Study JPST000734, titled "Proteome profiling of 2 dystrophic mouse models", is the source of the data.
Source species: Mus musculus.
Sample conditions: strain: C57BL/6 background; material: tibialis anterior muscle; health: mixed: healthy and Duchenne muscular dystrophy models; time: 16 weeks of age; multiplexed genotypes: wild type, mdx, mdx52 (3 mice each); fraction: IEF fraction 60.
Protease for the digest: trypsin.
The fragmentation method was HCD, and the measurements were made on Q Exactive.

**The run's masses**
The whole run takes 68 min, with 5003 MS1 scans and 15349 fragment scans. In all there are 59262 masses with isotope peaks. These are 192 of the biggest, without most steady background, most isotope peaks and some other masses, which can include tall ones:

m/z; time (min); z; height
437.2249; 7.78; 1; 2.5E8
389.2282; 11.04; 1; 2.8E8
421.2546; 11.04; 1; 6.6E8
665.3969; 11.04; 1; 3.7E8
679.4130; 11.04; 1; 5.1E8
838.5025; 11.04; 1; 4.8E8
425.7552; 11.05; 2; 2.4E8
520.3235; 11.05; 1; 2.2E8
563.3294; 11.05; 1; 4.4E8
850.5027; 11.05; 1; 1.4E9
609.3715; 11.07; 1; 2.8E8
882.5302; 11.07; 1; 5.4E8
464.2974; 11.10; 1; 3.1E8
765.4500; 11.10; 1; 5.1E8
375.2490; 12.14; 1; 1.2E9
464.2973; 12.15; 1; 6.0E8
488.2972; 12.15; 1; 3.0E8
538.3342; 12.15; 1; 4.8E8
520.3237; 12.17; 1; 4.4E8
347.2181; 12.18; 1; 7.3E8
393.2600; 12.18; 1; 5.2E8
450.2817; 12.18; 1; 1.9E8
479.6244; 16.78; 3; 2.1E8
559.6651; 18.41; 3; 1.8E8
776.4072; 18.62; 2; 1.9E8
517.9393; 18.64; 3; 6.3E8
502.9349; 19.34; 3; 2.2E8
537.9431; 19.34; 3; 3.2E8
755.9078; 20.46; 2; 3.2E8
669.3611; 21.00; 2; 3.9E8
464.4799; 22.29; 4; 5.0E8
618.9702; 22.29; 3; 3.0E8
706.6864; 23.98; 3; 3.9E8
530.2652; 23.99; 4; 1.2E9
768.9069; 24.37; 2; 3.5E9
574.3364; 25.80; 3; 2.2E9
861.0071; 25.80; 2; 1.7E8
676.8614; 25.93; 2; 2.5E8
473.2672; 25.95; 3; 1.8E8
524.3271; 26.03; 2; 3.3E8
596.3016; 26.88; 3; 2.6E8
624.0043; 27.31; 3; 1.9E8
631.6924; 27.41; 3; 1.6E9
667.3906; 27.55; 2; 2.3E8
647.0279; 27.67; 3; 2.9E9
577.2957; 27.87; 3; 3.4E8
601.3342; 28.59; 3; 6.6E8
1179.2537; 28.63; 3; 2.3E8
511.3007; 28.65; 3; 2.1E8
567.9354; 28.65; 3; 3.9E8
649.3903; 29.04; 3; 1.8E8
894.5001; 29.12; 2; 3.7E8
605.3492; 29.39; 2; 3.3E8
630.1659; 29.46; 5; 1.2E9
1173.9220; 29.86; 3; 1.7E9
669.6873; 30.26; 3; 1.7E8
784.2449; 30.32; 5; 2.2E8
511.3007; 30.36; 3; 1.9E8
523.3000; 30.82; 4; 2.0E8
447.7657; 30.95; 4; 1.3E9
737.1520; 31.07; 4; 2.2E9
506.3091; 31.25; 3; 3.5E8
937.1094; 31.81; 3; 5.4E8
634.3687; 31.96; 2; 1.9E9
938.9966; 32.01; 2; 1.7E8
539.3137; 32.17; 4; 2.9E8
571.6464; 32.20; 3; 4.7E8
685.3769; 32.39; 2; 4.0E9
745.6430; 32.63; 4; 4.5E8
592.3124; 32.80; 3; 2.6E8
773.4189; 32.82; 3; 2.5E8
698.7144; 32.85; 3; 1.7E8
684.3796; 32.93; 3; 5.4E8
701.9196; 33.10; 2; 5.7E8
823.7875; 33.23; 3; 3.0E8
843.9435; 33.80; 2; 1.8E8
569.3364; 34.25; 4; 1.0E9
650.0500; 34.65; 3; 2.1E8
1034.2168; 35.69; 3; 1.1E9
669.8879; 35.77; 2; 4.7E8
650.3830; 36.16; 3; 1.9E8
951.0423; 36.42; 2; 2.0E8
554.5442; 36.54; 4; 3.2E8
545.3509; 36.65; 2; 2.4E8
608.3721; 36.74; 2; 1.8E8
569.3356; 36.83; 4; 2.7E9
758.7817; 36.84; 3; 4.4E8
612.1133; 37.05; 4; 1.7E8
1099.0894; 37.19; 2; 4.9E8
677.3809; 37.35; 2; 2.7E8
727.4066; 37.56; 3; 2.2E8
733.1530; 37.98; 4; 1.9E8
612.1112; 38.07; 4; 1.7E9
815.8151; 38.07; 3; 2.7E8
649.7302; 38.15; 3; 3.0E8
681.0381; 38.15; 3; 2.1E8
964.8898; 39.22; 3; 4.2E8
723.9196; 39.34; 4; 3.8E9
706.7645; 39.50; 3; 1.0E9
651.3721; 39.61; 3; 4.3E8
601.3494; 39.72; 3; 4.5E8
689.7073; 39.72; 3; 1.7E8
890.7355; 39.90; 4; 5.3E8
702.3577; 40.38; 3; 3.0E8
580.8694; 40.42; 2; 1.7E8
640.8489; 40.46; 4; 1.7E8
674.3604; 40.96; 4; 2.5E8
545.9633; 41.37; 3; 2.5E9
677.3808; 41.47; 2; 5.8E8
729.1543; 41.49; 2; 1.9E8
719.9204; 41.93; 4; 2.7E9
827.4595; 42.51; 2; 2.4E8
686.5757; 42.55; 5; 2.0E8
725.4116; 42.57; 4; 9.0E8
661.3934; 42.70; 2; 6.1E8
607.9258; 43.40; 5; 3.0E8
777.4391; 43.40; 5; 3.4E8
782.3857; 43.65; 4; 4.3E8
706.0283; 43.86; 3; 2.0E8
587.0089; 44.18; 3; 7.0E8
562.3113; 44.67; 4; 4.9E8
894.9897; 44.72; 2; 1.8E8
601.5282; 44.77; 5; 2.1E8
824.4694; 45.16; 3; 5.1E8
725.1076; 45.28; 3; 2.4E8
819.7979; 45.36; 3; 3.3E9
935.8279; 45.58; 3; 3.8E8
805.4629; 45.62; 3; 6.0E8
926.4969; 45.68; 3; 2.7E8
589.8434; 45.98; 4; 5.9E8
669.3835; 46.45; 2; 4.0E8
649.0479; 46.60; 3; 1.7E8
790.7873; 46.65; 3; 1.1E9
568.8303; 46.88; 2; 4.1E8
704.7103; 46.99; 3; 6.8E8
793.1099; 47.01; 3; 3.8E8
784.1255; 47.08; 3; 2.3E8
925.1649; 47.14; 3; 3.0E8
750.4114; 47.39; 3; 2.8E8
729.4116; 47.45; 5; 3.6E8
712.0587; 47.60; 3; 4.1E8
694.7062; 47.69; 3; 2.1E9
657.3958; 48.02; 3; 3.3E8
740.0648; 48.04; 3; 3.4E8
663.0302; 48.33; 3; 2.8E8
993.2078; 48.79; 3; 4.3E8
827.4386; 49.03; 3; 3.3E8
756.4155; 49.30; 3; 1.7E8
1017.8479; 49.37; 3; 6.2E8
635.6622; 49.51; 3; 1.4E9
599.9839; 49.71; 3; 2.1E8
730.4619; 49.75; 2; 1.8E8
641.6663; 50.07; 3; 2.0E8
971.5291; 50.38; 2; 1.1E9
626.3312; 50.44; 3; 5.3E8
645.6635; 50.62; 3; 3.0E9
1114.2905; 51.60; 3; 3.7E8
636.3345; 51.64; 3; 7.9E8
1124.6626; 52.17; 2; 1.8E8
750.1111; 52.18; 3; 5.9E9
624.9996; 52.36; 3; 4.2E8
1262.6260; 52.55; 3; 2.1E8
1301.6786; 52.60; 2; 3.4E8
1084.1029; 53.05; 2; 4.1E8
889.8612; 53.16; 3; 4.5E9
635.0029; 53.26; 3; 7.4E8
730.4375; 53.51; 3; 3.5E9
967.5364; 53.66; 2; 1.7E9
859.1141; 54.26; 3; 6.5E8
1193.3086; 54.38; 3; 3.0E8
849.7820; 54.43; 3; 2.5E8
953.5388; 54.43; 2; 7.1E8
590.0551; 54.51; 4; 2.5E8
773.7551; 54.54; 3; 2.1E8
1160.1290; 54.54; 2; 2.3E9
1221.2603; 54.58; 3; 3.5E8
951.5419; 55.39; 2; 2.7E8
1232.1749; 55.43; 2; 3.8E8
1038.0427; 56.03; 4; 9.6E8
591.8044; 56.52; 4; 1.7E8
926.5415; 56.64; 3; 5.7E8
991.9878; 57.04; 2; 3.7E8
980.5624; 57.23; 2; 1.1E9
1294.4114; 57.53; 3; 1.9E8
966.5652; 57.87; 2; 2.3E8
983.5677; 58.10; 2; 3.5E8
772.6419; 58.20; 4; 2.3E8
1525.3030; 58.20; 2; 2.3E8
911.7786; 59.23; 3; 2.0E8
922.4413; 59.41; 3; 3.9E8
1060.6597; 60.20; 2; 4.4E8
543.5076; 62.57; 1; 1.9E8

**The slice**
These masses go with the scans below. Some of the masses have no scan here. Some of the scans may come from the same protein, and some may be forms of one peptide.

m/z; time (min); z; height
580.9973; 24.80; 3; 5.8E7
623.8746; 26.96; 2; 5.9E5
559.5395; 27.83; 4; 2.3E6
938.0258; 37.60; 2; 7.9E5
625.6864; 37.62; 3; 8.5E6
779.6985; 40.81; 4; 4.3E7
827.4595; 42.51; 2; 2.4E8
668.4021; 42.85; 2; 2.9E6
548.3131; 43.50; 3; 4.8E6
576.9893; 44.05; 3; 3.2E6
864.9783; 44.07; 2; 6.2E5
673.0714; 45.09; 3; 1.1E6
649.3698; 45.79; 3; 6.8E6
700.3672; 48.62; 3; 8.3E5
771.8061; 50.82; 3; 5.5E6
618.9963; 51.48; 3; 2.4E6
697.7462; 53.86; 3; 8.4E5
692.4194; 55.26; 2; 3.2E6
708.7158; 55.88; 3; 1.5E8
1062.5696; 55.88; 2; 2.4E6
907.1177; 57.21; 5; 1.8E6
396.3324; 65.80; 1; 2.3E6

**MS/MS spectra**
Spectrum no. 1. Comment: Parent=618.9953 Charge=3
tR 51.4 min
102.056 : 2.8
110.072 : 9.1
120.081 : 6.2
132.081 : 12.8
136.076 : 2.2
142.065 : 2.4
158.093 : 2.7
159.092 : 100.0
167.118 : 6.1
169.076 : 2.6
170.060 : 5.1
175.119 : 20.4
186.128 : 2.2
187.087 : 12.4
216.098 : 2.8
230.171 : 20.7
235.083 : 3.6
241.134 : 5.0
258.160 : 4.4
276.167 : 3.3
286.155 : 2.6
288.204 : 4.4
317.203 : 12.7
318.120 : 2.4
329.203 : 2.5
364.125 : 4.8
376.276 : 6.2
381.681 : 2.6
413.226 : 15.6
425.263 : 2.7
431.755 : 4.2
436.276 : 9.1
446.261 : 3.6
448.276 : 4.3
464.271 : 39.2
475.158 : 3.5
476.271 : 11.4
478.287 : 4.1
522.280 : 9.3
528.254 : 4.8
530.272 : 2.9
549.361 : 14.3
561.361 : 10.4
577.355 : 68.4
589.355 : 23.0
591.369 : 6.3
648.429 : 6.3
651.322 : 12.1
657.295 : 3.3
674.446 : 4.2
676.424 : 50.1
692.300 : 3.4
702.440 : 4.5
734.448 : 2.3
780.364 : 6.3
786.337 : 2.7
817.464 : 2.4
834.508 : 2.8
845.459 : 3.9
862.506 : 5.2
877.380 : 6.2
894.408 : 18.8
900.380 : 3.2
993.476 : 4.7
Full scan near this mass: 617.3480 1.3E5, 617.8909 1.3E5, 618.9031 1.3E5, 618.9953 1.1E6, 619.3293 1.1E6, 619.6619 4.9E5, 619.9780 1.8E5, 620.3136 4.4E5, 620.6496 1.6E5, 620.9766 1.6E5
Candidate: (+229.16)-SFLVWVNEED(-18.01)HLR, probability 0.90
From: Creatine kinase M-type (Ckm, P07310)
Ion assignments: 159.092 -> W immonium, 577.355 -> b3+, 676.424 -> b4+, 464.271 -> b2+, 230.171 -> cleaved tag, 175.119 -> y1+, 894.408 -> y7+, 549.361 -> a3+, 317.203 -> b1+, 651.322 -> y5+, 522.280 -> y4+, 110.072 -> H immonium, 436.276 -> a2+, 648.429 -> a4+, 780.364 -> y6+, 120.081 -> F immonium, 877.380 -> y7-NH3+, 862.506 -> b5+, 364.125 -> ED(-18.01)H internal, 993.476 -> y8+, 258.160 -> VW-CO internal, 288.204 -> y2+, 446.261 -> b2-H2O+, 235.083 -> D(-18.01)H internal, 834.508 -> a5+, 102.056 -> E immonium, 425.263 -> y3+, 158.093 -> y1-NH3+, 381.681 -> y6-H2O++, 286.155 -> VW internal

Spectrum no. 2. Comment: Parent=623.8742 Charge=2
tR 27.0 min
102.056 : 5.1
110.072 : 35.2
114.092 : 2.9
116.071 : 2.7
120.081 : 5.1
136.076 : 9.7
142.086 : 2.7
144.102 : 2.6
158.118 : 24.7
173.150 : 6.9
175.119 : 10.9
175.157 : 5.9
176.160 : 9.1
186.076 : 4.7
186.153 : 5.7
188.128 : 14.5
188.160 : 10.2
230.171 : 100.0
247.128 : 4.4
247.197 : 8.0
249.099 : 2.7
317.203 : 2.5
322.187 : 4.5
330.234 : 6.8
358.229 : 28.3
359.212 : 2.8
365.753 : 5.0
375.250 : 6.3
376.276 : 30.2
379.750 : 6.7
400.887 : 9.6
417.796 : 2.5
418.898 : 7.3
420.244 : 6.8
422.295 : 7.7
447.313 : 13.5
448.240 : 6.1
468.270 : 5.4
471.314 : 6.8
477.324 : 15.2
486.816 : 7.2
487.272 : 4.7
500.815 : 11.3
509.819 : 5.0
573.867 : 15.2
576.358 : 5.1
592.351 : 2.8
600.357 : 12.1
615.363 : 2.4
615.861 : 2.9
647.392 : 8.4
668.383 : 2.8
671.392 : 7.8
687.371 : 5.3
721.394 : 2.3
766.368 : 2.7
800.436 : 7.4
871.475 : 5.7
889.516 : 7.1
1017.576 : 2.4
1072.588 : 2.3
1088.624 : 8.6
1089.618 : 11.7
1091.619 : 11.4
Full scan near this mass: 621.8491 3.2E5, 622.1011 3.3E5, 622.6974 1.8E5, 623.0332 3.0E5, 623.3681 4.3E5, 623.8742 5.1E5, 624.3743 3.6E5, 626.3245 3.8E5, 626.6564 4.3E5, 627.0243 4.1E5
Candidate: (+229.16)-QLEAEAK(+229.16), probability 0.99
From: Pre-B-cell leukemia transcription factor-interacting protein 1 (Pbxip1, Q3TVI8)
Ion assignments: 230.171 -> cleaved tag, 376.276 -> y1+, 358.229 -> b1+, 447.313 -> y2+, 600.357 -> b3+, 647.392 -> y4+, 671.392 -> b4+, 800.436 -> b5+, 889.516 -> y6+, 330.234 -> a1+, 471.314 -> b2+, 871.475 -> b6+, 576.358 -> y3+, 102.056 -> E immonium, 615.861 -> prec-NH3++ isotope, 615.363 -> prec-NH3++

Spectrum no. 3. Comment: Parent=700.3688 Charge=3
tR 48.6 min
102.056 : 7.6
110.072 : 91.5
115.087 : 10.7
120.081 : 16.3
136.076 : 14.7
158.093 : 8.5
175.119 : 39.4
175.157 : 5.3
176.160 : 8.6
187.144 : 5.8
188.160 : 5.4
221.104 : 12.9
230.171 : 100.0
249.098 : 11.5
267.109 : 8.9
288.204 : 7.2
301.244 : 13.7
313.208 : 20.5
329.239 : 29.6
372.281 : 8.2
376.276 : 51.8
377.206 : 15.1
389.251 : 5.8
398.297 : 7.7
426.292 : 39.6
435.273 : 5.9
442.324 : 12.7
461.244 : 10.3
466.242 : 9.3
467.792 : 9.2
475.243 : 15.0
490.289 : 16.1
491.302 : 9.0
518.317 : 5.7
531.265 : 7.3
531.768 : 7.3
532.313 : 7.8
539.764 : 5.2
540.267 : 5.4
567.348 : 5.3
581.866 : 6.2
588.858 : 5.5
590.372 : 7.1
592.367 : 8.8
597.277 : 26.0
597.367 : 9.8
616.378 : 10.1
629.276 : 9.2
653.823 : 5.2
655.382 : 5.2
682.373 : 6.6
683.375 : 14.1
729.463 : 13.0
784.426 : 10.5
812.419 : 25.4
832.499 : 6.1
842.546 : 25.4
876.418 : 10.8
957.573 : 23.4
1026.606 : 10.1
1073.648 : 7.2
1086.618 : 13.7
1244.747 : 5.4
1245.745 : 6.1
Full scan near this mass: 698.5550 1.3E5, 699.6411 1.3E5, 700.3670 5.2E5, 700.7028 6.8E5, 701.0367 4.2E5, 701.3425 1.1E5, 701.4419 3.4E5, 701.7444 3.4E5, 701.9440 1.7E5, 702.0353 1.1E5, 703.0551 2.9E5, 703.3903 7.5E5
Candidate: (+229.16)-M(+15.99)IPC(+57.02)EHEDLLNITLR, probability 0.99
From: Kinesin-associated protein 3 (Kifap3, P70188)
Ion assignments: 230.171 -> cleaved tag, 110.072 -> H immonium, 426.292 -> b2-CH4SO+, 175.119 -> y1+, 812.419 -> b5-CH4SO+, 842.546 -> y7+, 957.573 -> y8+, 490.289 -> b2+, 377.206 -> b1+, 683.375 -> b4-CH4SO+, 1086.618 -> y9+, 729.463 -> y6+, 876.418 -> b5+, 616.378 -> y5+, 629.276 -> b8++, 158.093 -> y1-NH3+, 102.056 -> E immonium, 288.204 -> y2+, 389.251 -> y3+

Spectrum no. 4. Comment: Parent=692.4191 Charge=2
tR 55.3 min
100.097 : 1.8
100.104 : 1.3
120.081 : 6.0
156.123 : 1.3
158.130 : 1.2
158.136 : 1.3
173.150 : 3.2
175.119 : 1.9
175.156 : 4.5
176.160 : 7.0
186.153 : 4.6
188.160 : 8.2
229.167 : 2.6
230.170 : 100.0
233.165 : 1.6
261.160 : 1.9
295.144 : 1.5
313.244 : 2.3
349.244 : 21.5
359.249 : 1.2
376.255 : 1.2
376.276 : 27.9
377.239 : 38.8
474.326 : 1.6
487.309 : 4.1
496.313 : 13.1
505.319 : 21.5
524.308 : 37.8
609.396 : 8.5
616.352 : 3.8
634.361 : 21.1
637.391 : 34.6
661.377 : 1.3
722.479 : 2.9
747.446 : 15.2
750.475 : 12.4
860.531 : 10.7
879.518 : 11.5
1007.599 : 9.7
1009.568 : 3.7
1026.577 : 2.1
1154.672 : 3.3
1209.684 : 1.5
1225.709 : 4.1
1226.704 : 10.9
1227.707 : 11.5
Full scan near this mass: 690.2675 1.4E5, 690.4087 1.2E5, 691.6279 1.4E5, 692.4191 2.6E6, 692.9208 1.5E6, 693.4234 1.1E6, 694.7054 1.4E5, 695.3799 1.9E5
Candidate: (+229.16)-FFLIEEK(+229.16), probability 0.99
From: Transformation/transcription domain-associated protein (Trrap, Q80YV3)
Ion assignments: 230.170 -> cleaved tag, 377.239 -> b1+, 524.308 -> b2+, 637.391 -> b3+, 376.276 -> y1+, 349.244 -> a1+, 505.319 -> y2+, 634.361 -> y3+, 747.446 -> y4+, 496.313 -> a2+, 750.475 -> b4+, 879.518 -> b5+, 860.531 -> y5+, 1007.599 -> y6+, 609.396 -> a3+, 120.081 -> F immonium, 487.309 -> y2-H2O+, 616.352 -> y3-H2O+, 722.479 -> a4+, 261.160 -> FL internal, 233.165 -> FL-CO internal, 359.249 -> y1-NH3+

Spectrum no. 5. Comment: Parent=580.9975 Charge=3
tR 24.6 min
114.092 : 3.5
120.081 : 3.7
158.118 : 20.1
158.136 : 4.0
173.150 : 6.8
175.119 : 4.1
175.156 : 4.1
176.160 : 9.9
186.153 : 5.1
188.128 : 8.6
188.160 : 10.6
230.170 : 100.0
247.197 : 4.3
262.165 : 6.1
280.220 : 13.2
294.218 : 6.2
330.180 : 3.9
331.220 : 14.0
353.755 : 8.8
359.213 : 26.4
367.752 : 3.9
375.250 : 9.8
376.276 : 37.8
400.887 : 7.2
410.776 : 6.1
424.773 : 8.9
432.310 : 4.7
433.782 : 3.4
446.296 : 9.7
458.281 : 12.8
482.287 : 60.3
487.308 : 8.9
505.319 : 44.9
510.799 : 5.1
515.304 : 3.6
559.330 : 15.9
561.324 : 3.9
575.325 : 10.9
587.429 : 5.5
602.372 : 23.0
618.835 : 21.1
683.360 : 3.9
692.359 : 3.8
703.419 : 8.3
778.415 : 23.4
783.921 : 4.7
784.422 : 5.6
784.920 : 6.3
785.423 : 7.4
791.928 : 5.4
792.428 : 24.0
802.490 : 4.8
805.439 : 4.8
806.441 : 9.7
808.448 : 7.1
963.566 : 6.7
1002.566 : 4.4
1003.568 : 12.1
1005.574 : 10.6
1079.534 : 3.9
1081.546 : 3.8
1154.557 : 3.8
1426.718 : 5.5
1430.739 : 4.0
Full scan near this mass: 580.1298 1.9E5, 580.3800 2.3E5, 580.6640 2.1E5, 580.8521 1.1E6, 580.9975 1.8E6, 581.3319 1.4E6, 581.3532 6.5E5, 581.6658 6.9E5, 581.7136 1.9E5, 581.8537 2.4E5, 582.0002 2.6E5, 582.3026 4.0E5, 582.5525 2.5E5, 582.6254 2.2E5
Candidate: unidentified

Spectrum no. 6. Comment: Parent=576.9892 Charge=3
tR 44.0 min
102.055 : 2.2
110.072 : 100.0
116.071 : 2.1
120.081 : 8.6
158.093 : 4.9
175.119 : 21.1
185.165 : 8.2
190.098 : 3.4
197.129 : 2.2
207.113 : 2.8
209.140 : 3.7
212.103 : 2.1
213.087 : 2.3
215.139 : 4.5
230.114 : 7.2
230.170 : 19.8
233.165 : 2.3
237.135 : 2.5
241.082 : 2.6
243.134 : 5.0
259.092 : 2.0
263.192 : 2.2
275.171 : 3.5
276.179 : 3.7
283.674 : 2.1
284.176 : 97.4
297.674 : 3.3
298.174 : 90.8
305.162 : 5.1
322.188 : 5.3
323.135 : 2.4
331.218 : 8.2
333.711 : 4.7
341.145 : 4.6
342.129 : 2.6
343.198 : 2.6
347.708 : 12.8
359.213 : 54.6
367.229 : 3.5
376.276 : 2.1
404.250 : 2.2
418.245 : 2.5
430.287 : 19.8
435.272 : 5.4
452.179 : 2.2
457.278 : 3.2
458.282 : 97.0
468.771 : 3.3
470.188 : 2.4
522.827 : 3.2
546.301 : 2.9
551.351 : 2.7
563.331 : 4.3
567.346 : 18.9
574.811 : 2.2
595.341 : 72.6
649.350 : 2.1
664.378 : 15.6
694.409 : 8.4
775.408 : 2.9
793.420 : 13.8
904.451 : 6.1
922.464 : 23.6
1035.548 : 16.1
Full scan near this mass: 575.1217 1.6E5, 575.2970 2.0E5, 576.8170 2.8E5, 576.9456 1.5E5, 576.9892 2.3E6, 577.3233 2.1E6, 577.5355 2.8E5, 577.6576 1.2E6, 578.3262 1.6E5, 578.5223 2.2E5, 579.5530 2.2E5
Candidate: (+229.16)-EVHVIEETQLFR, probability 0.99
From: Semaphorin-4D (Sema4d, O09126)
Ion assignments: 110.072 -> H immonium, 458.282 -> b2+, 298.174 -> b3++, 595.341 -> b3+, 359.213 -> b1+, 922.464 -> y7+, 175.119 -> y1+, 230.170 -> cleaved tag, 430.287 -> a2+, 567.346 -> a3+, 1035.548 -> y8+, 664.378 -> y5+, 793.420 -> y6+, 347.708 -> b4++, 120.081 -> F immonium, 694.409 -> b4+, 331.218 -> a1+, 230.114 -> TQ internal, 904.451 -> y7-H2O+, 435.272 -> y3+, 322.188 -> y2+, 305.162 -> y2-NH3+, 243.134 -> IE internal, 158.093 -> y1-NH3+, 215.139 -> IE-CO internal, 563.331 -> y4+, 209.140 -> VH-CO internal, 468.771 -> b6++, 775.408 -> y6-H2O+, 546.301 -> y4-NH3+, 241.082 -> EE-H2O internal, 343.198 -> TQL internal, 418.245 -> y3-NH3+, 237.135 -> VH internal, 404.250 -> b5++, 102.055 -> E immonium, 574.811 -> b8-H2O++, 212.103 -> TQ-H2O internal, 259.092 -> EE internal

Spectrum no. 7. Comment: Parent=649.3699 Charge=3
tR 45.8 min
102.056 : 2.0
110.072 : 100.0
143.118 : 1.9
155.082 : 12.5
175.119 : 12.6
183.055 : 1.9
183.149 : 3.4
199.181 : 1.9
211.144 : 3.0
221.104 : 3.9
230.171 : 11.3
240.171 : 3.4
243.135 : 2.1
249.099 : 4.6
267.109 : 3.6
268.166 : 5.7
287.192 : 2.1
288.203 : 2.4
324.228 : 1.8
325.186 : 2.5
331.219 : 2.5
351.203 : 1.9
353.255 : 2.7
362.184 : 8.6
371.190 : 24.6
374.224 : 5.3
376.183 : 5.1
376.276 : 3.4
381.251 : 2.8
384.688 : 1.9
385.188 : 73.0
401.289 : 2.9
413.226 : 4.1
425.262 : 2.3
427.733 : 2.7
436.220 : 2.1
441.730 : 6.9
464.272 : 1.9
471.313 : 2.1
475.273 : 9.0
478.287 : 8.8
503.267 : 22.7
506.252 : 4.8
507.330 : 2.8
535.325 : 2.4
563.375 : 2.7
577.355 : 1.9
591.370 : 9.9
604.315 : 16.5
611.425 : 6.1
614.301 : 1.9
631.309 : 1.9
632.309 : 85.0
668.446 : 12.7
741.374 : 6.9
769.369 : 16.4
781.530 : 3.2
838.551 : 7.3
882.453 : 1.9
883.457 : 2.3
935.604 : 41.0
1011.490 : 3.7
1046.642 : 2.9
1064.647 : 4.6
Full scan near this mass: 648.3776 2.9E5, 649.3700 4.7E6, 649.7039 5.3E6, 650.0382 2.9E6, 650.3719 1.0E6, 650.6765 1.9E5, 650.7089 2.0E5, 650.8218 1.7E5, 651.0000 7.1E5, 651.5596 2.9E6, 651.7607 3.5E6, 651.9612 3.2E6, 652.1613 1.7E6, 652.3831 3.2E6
Candidate: (+229.16)-GSEEHLEPGLGPIIIR, probability 0.99
From: Ankyrin repeat and SOCS box protein 10 (Asb10, Q91ZT7)
Ion assignments: 110.072 -> H immonium, 632.309 -> b4+, 385.188 -> b5++, 935.604 -> y9+, 503.267 -> b3+, 604.315 -> a4+, 769.369 -> b5+, 668.446 -> y6+, 175.119 -> y1+, 155.082 -> PG internal, 230.171 -> cleaved tag, 475.273 -> a3+, 838.551 -> y8+, 741.374 -> a5+, 441.730 -> b6++, 611.425 -> y5+, 268.166 -> PGL internal, 374.224 -> b2+, 376.183 -> b5-H2O++, 506.252 -> b7++, 249.099 -> EH-H2O internal, 1064.647 -> y10+, 1011.490 -> b7+, 267.109 -> EH internal, 183.149 -> PI-CO internal, 781.530 -> y7+, 211.144 -> PI internal, 1046.642 -> y10-H2O+, 401.289 -> y3+, 381.251 -> LGPI internal, 325.186 -> PGLG internal, 535.325 -> PGLGPI internal, 288.203 -> y2+, 243.135 -> LE internal, 287.192 -> b1+, 102.056 -> E immonium, 882.453 -> b6+, 614.301 -> b4-H2O+, 324.228 -> PII internal

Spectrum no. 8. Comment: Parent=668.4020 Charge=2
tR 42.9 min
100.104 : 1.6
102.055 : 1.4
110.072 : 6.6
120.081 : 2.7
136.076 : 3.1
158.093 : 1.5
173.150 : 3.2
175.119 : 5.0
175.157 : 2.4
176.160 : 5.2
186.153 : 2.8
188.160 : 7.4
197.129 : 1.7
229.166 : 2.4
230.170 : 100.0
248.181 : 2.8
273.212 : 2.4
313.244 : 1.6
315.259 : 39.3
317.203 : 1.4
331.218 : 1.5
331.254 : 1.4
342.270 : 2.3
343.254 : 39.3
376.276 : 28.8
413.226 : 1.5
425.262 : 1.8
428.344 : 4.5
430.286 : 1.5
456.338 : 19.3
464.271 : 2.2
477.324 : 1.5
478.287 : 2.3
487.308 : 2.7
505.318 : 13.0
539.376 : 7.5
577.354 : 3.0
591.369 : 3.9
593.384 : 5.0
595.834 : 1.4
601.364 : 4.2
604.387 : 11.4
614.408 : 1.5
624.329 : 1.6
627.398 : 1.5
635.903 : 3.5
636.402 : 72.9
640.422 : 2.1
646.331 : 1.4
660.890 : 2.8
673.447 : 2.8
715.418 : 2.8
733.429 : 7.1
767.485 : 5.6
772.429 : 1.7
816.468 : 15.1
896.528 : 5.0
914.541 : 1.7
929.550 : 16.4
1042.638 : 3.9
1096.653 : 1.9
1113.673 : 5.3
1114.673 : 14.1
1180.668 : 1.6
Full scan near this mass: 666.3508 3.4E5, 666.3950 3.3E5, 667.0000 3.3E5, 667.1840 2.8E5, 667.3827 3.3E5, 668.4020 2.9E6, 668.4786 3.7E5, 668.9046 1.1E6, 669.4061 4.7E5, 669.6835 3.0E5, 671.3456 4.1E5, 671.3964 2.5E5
Candidate: (+229.16)-ILM(+15.99)EVEK(+229.16), probability 0.99
From: Putative RNA-binding protein Luc7-like 1 (Luc7l, Q9CYI4)
Ion assignments: 230.170 -> cleaved tag, 636.402 -> prec-CH4SO++, 315.259 -> a1+, 343.254 -> b1+, 376.276 -> y1+, 456.338 -> b2+, 929.550 -> y6-CH4SO+, 816.468 -> y5-CH4SO+, 505.318 -> y2+, 604.387 -> y3+, 539.376 -> b3-CH4SO+, 733.429 -> y4+, 767.485 -> b5-CH4SO+, 896.528 -> b6-CH4SO+, 428.344 -> a2+, 715.418 -> y4-H2O+, 487.308 -> y2-H2O+, 102.055 -> E immonium

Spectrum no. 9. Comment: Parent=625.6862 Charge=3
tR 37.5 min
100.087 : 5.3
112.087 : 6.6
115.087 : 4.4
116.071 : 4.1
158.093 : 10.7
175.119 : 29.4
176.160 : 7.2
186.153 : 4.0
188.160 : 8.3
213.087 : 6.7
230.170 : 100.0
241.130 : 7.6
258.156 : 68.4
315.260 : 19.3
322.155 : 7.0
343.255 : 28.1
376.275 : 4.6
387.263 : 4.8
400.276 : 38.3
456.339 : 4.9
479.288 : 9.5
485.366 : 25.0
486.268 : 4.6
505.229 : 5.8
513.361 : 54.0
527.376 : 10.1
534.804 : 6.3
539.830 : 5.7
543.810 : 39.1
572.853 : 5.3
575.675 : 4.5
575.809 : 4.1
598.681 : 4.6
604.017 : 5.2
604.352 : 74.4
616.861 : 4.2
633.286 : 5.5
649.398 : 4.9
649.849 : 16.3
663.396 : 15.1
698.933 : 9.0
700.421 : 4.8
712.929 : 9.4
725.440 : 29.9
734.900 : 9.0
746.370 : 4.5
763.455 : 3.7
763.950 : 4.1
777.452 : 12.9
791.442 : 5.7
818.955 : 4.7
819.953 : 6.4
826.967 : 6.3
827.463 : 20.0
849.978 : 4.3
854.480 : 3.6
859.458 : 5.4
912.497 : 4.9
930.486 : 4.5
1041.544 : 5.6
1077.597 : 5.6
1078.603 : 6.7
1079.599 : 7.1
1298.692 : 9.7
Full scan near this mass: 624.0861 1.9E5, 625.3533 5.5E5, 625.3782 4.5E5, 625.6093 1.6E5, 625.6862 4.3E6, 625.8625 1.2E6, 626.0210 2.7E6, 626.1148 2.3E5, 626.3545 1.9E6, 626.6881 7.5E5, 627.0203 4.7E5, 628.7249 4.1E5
Candidate: (+229.16)-LGLPDENK(+229.16)VEM(+15.99)R, probability 0.99
From: Chloride channel CLIC-like protein 1 (Clcc1, Q99LI2)
Ion assignments: 230.170 -> cleaved tag, 604.352 -> prec-CH4SO+++, 258.156 -> y2-CH4SO+, 513.361 -> b3+, 543.810 -> y7-CH4SO++, 400.276 -> b2+, 725.440 -> b5+, 175.119 -> y1+, 343.255 -> b1+, 485.366 -> a3+, 315.260 -> a1+, 663.396 -> b8++, 777.452 -> b10++, 158.093 -> y1-NH3+, 1298.692 -> y9-CH4SO+, 712.929 -> b9++, 322.155 -> y2+, 112.087 -> R-NH3 immonium, 912.497 -> PDENK(+229.16)V internal, 700.421 -> ENK(+229.16)V internal, 486.268 -> y4-CH4SO+, 575.809 -> y7++, 854.480 -> b6+

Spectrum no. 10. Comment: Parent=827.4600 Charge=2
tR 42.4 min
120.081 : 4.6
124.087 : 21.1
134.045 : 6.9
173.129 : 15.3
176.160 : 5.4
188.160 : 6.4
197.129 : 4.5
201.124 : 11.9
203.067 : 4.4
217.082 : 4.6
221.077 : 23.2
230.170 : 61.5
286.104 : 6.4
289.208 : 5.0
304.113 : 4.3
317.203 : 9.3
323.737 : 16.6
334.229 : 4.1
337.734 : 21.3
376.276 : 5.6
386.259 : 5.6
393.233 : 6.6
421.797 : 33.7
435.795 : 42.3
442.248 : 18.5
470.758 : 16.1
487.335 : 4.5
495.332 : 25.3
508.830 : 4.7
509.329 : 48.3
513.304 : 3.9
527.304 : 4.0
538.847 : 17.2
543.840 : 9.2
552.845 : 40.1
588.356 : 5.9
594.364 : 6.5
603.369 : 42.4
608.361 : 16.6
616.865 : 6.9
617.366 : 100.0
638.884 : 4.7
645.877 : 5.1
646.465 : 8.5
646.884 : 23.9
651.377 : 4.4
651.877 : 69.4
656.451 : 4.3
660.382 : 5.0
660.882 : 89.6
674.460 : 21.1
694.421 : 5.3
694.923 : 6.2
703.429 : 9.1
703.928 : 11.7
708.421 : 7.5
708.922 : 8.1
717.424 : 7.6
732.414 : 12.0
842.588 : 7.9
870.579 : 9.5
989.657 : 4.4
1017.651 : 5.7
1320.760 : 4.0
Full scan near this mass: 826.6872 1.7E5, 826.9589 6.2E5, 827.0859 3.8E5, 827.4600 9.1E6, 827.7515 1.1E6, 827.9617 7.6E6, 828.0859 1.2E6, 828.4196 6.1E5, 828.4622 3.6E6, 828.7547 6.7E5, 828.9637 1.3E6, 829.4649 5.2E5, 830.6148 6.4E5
Candidate: (+229.16)-SK(+229.16)PVFSESLSD, probability 0.99
From: Mitochondrial import inner membrane translocase subunit Tim8 A (Timm8a1, Q9WVA2)
Ion assignments: 617.366 -> b7++, 660.882 -> b8++, 651.877 -> b8-H2O++, 230.170 -> cleaved tag, 509.329 -> b5++, 552.845 -> b6++, 221.077 -> y2+, 674.460 -> b2+, 608.361 -> b7-H2O++, 173.129 -> SL-CO internal, 201.124 -> SL internal, 870.579 -> b4+, 317.203 -> b1+, 543.840 -> b6-H2O++, 646.465 -> a2+, 708.922 -> b9-H2O++ isotope, 842.588 -> a4+, 717.424 -> b9++, 708.421 -> b9-H2O++, 134.045 -> y1+, 286.104 -> SES-H2O internal, 1017.651 -> b5+, 289.208 -> a1+, 217.082 -> SE internal, 120.081 -> F immonium, 197.129 -> PV internal, 203.067 -> y2-H2O+, 989.657 -> a5+, 656.451 -> b2-H2O+, 304.113 -> SES internal, 1320.760 -> b8+

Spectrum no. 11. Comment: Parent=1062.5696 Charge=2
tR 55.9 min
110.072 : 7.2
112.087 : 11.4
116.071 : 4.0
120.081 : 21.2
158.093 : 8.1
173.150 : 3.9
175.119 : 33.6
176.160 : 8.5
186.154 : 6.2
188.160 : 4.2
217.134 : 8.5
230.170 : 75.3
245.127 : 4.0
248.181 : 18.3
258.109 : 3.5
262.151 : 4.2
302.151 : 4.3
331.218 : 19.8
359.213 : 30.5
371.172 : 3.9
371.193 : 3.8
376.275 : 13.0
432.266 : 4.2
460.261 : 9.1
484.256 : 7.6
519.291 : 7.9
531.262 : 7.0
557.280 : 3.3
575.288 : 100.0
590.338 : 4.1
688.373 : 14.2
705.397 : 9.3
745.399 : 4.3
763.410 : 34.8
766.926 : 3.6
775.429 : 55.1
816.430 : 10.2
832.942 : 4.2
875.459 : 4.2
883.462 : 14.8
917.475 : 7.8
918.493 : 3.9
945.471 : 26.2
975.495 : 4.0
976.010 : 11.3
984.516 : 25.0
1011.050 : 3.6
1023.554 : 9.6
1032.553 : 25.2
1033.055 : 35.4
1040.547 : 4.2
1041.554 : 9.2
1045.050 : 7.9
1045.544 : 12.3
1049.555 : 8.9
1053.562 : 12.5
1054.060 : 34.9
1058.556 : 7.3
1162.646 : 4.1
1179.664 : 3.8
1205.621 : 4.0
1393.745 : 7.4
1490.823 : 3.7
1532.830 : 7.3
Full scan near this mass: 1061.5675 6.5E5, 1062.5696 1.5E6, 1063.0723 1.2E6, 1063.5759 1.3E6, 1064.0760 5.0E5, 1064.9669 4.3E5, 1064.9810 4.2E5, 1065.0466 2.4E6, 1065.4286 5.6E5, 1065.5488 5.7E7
Candidate: (+229.16)-ETDLQELFRPFGSISR, probability 0.99
From: Eukaryotic translation initiation factor 3 subunit G (Eif3g, Q9Z1D1)
Ion assignments: 575.288 -> b3+, 230.170 -> cleaved tag, 775.429 -> y13++, 1054.060 -> prec-NH3++, 763.410 -> y7+, 175.119 -> y1+, 359.213 -> b1+, 945.471 -> b6+, 120.081 -> F immonium, 331.218 -> a1+, 883.462 -> y15++, 688.373 -> b4+, 1053.562 -> prec-H2O++, 112.087 -> R-NH3 immonium, 816.430 -> b5+, 460.261 -> b2+, 1049.555 -> y9-NH3+, 158.093 -> y1-NH3+, 519.291 -> y5+, 917.475 -> a6+, 1532.830 -> y13-NH3+, 1058.556 -> b7+, 302.151 -> PFG internal, 745.399 -> y7-H2O+, 875.459 -> b13++, 432.266 -> a2+, 1040.547 -> b7-H2O+, 262.151 -> y2+, 832.942 -> y14++, 1162.646 -> y10-NH3+, 590.338 -> y10++, 1205.621 -> b8+, 245.127 -> y2-NH3+, 371.193 -> LQE internal, 1179.664 -> y10+, 258.109 -> QE internal, 557.280 -> b3-H2O+

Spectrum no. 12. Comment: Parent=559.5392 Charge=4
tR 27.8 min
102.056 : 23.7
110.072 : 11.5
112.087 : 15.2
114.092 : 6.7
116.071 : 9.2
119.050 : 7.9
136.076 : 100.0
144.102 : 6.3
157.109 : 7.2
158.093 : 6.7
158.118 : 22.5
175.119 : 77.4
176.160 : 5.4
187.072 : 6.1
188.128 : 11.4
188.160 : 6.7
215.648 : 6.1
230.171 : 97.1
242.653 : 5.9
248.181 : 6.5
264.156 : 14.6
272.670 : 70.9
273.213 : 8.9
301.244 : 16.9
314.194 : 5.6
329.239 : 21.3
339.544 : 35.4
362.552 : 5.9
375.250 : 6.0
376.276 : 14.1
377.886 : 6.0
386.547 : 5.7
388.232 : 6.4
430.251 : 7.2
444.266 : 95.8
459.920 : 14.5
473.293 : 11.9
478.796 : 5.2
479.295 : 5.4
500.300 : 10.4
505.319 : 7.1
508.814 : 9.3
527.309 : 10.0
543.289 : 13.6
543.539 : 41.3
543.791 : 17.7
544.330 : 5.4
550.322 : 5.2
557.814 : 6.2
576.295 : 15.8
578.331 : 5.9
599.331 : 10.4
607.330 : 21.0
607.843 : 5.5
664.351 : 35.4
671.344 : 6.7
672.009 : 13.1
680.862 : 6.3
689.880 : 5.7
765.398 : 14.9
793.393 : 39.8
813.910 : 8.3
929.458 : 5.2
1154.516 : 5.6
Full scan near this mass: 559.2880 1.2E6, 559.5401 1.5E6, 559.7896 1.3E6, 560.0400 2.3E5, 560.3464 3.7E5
Candidate: (+229.16)-VDYGEYM(+15.99)DK(+229.16)N(+0.98)NVRR selected as M+1, probability 0.90
From: Single-stranded DNA-binding protein, mitochondrial (Ssbp1, Q9CYR0)
Ion assignments: 136.076 -> Y immonium, 230.171 -> cleaved tag, 444.266 -> b2+, 175.119 -> y1+, 272.670 -> y4++, 543.539 -> prec-CH4SO++++ isotope, 793.393 -> b5+, 339.544 -> y6+++, 664.351 -> b4+, 102.056 -> E immonium, 329.239 -> b1+, 607.330 -> b3+, 543.791 -> prec-CH4SO++++ 2nd isotope, 301.244 -> a1+, 112.087 -> R-NH3 immonium, 765.398 -> a5+, 264.156 -> y4-NH3++, 543.289 -> prec-CH4SO++++, 473.293 -> DK(+229.16) internal, 500.300 -> y6-NH3++, 527.309 -> y4-NH3+, 508.814 -> y6++, 157.109 -> y1-H2O+, 158.093 -> y1-NH3+, 144.102 -> y3+++, 557.814 -> y7-NH3++, 187.072 -> GE internal, 215.648 -> y3++, 377.886 -> y7+++, 314.194 -> y2-NH3+, 1154.516 -> b8-CH4SO+, 544.330 -> y4+

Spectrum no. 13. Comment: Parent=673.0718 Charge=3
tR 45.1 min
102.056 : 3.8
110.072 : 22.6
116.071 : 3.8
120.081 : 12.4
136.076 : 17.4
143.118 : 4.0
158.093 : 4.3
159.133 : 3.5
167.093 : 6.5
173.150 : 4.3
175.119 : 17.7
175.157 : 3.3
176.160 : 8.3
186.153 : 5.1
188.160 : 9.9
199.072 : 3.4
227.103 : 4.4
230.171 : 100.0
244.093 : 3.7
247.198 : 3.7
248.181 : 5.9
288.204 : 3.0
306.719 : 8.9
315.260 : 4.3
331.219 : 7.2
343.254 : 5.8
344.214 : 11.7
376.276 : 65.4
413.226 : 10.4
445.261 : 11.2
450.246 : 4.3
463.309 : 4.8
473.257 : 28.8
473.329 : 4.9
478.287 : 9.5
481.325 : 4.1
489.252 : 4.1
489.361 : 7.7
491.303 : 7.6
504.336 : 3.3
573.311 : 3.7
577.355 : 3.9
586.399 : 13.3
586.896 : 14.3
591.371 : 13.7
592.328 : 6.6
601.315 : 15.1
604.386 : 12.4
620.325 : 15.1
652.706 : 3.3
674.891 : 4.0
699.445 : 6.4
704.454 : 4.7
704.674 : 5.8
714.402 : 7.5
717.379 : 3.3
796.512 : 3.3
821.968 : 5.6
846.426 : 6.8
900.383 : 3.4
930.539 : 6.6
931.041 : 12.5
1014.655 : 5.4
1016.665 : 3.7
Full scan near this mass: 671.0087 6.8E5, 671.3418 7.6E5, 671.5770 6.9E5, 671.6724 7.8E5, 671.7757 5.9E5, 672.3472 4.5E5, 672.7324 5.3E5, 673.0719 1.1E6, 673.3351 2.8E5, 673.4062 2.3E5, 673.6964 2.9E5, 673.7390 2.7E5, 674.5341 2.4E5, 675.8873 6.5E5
Candidate: (+229.16)-NEFPEPIK(+229.16)LDK(+229.16), probability 0.99
From: Ras-related protein Rab-7a (Rab7a, P51150)
Ion assignments: 230.171 -> cleaved tag, 376.276 -> y1+, 473.257 -> b2+, 620.325 -> b3+, 586.896 -> y6++ isotope, 586.399 -> y6++, 120.081 -> F immonium, 604.386 -> y3+, 344.214 -> b1+, 445.261 -> a2+, 491.303 -> y2+, 846.426 -> b5+, 592.328 -> a3+, 699.445 -> y8++, 481.325 -> y4++, 102.056 -> E immonium, 796.512 -> PIK(+229.16)LD internal, 717.379 -> b4+

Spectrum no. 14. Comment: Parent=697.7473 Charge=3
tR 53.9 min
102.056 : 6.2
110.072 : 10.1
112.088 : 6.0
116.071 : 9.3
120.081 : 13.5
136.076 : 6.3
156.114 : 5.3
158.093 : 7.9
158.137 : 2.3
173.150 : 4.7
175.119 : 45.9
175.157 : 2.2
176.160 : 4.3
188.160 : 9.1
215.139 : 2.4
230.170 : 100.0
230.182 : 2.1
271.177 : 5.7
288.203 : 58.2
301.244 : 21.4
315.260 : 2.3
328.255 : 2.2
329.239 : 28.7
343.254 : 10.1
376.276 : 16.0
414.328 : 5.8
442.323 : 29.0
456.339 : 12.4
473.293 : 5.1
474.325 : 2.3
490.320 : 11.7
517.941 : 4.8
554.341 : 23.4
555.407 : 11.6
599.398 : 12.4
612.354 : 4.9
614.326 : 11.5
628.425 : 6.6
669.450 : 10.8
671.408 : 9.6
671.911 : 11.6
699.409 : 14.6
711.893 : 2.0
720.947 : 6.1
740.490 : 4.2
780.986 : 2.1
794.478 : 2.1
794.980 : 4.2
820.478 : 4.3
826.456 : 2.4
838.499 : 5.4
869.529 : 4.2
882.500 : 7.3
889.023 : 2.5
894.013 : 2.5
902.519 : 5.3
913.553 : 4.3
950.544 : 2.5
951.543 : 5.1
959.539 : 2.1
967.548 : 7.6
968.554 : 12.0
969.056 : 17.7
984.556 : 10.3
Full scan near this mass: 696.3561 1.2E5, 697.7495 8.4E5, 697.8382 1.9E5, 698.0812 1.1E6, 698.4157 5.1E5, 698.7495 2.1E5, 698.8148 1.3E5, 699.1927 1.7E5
Candidate: (+229.16)-VLLNAEDK(+229.16)VFSEIR, probability 0.99
From: Vacuolar protein sorting-associated protein 33B (Vps33b, P59016)
Ion assignments: 230.170 -> cleaved tag, 288.203 -> y2+, 175.119 -> y1+, 442.323 -> b2+, 329.239 -> b1+, 554.341 -> y7++, 301.244 -> a1+, 120.081 -> F immonium, 671.911 -> b8++ isotope, 555.407 -> b3+, 669.450 -> b4+, 984.556 -> b7+, 671.408 -> b8++, 158.093 -> y1-NH3+, 102.056 -> E immonium, 720.947 -> b9++, 112.088 -> R-NH3 immonium, 414.328 -> a2+, 271.177 -> y2-NH3+, 902.519 -> b12++, 473.293 -> DK(+229.16) internal, 869.529 -> b6+, 740.490 -> b5+, 950.544 -> b13-NH3++, 794.478 -> b10++, 711.893 -> y10++

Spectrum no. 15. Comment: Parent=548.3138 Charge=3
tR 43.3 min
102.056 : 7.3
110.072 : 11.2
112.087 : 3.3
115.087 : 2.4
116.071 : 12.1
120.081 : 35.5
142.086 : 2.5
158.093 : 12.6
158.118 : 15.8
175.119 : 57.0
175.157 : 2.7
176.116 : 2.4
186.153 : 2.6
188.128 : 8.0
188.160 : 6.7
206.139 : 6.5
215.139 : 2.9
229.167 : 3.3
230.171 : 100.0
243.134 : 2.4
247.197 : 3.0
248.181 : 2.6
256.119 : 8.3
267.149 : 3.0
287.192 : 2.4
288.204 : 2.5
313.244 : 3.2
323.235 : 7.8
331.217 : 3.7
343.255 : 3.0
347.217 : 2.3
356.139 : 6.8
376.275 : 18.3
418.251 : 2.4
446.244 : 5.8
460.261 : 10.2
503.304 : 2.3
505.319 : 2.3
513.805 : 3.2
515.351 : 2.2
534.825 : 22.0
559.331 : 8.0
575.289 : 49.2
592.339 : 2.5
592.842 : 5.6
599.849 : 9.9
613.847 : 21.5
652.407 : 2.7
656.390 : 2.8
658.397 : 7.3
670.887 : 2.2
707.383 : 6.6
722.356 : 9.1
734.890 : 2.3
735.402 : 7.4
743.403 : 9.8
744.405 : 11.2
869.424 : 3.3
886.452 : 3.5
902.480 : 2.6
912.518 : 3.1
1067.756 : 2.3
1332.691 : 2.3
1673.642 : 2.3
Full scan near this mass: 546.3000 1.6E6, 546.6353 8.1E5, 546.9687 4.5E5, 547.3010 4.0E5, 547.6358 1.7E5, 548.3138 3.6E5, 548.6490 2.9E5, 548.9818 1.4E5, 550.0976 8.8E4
Candidate: (+229.16)-TEDFFK(+229.16)LER, probability 0.99
From: N-acetylated-alpha-linked acidic dipeptidase 2 (Naalad2, Q9CZR2) (or a close relative)
Ion assignments: 230.171 -> cleaved tag, 175.119 -> y1+, 575.289 -> b3+, 120.081 -> F immonium, 534.825 -> y6++, 613.847 -> b6++, 158.093 -> y1-NH3+, 460.261 -> b2+, 722.356 -> b4+, 102.056 -> E immonium, 331.217 -> b1+, 869.424 -> b5+, 112.087 -> R-NH3 immonium, 652.407 -> FFK(+229.16) internal, 592.339 -> y7++

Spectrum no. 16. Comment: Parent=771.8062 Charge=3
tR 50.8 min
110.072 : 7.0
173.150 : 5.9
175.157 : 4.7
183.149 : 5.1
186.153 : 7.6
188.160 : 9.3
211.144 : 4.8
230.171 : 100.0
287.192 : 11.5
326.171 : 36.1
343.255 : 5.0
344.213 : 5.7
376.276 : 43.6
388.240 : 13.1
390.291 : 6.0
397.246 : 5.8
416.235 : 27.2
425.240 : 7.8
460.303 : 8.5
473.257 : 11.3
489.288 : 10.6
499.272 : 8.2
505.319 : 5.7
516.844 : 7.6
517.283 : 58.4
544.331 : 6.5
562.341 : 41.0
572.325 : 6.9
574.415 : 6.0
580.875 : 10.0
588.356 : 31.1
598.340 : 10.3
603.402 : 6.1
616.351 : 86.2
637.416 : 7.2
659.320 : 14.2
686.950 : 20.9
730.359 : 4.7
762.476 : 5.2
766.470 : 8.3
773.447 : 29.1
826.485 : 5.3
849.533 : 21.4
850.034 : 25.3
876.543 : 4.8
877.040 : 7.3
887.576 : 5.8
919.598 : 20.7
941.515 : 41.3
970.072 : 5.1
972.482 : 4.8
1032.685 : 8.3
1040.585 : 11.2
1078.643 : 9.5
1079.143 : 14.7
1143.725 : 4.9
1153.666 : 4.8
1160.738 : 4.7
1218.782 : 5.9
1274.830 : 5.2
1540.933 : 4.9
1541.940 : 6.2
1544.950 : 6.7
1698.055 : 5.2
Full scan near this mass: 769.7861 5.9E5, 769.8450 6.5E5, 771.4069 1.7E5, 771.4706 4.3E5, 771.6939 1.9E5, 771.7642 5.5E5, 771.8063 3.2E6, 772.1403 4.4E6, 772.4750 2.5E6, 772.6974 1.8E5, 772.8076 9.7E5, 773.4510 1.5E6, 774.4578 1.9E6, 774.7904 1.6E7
Candidate: (+229.16)-GETVPLDVLQIK(+229.16)GEK(+229.16), probability 0.99
From: Acylglycerol kinase, mitochondrial (Agk, Q9ESW4)
Ion assignments: 230.171 -> cleaved tag, 616.351 -> b4+, 517.283 -> b3+, 376.276 -> y1+, 941.515 -> b7+, 562.341 -> y3+, 326.171 -> PLD internal, 588.356 -> a4+, 416.235 -> b2+, 850.034 -> y11++ isotope, 849.533 -> y11++, 686.950 -> y8++, 919.598 -> y4+, 388.240 -> a2+, 287.192 -> b1+, 1040.585 -> b8+, 489.288 -> a3+, 598.340 -> b4-H2O+, 580.875 -> y6++, 460.303 -> y4++, 1032.685 -> y5+, 499.272 -> b3-H2O+, 425.240 -> VPLD internal, 516.844 -> y5++, 877.040 -> b12++ isotope, 637.416 -> y7++, 544.331 -> y3-H2O+, 505.319 -> y2+, 826.485 -> b6+, 1698.055 -> y11+, 183.149 -> PL-CO internal, 1143.725 -> y6-NH3+, 1153.666 -> b9+, 211.144 -> PL internal, 876.543 -> b12++, 1160.738 -> y6+

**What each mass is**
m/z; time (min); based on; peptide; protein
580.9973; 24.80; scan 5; no label; -
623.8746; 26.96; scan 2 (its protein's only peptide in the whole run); (+229.16)-QLEAEAK(+229.16); Pbxip1 (rests on one peptide)
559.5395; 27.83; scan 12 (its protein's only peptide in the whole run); (+229.16)-VDYGEYM(+15.99)DK(+229.16)N(+0.98)NVRR selected as M+1; Ssbp1 (rests on one peptide)
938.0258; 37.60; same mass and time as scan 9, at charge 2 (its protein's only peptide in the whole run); (+229.16)-LGLPDENK(+229.16)VEM(+15.99)R; Clcc1 (rests on one peptide)
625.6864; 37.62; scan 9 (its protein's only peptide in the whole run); (+229.16)-LGLPDENK(+229.16)VEM(+15.99)R; Clcc1 (rests on one peptide)
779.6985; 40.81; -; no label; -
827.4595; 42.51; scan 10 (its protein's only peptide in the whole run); (+229.16)-SK(+229.16)PVFSESLSD; Timm8a1 (rests on one peptide)
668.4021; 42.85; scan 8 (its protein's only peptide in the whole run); (+229.16)-ILM(+15.99)EVEK(+229.16); Luc7l (rests on one peptide)
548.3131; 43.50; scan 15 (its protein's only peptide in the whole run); (+229.16)-TEDFFK(+229.16)LER; Naalad2 (or a close relative) (rests on one peptide)
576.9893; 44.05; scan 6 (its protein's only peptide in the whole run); (+229.16)-EVHVIEETQLFR; Sema4d (rests on one peptide)
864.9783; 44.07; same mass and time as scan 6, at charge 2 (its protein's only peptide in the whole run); (+229.16)-EVHVIEETQLFR; Sema4d (rests on one peptide)
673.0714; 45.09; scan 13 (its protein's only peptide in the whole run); (+229.16)-NEFPEPIK(+229.16)LDK(+229.16); Rab7a (rests on one peptide)
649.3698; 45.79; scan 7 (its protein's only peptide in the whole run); (+229.16)-GSEEHLEPGLGPIIIR; Asb10 (rests on one peptide)
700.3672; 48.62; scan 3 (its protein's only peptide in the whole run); (+229.16)-M(+15.99)IPC(+57.02)EHEDLLNITLR; Kifap3 (rests on one peptide)
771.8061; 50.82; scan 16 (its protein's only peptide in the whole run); (+229.16)-GETVPLDVLQIK(+229.16)GEK(+229.16); Agk (rests on one peptide)
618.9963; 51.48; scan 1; (+229.16)-SFLVWVNEED(-18.01)HLR; Ckm
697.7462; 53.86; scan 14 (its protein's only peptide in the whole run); (+229.16)-VLLNAEDK(+229.16)VFSEIR; Vps33b (rests on one peptide)
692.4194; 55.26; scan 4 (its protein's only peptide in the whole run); (+229.16)-FFLIEEK(+229.16); Trrap (rests on one peptide)
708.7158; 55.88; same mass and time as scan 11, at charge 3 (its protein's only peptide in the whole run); (+229.16)-ETDLQELFRPFGSISR; Eif3g (rests on one peptide)
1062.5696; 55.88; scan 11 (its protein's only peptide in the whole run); (+229.16)-ETDLQELFRPFGSISR; Eif3g (rests on one peptide)
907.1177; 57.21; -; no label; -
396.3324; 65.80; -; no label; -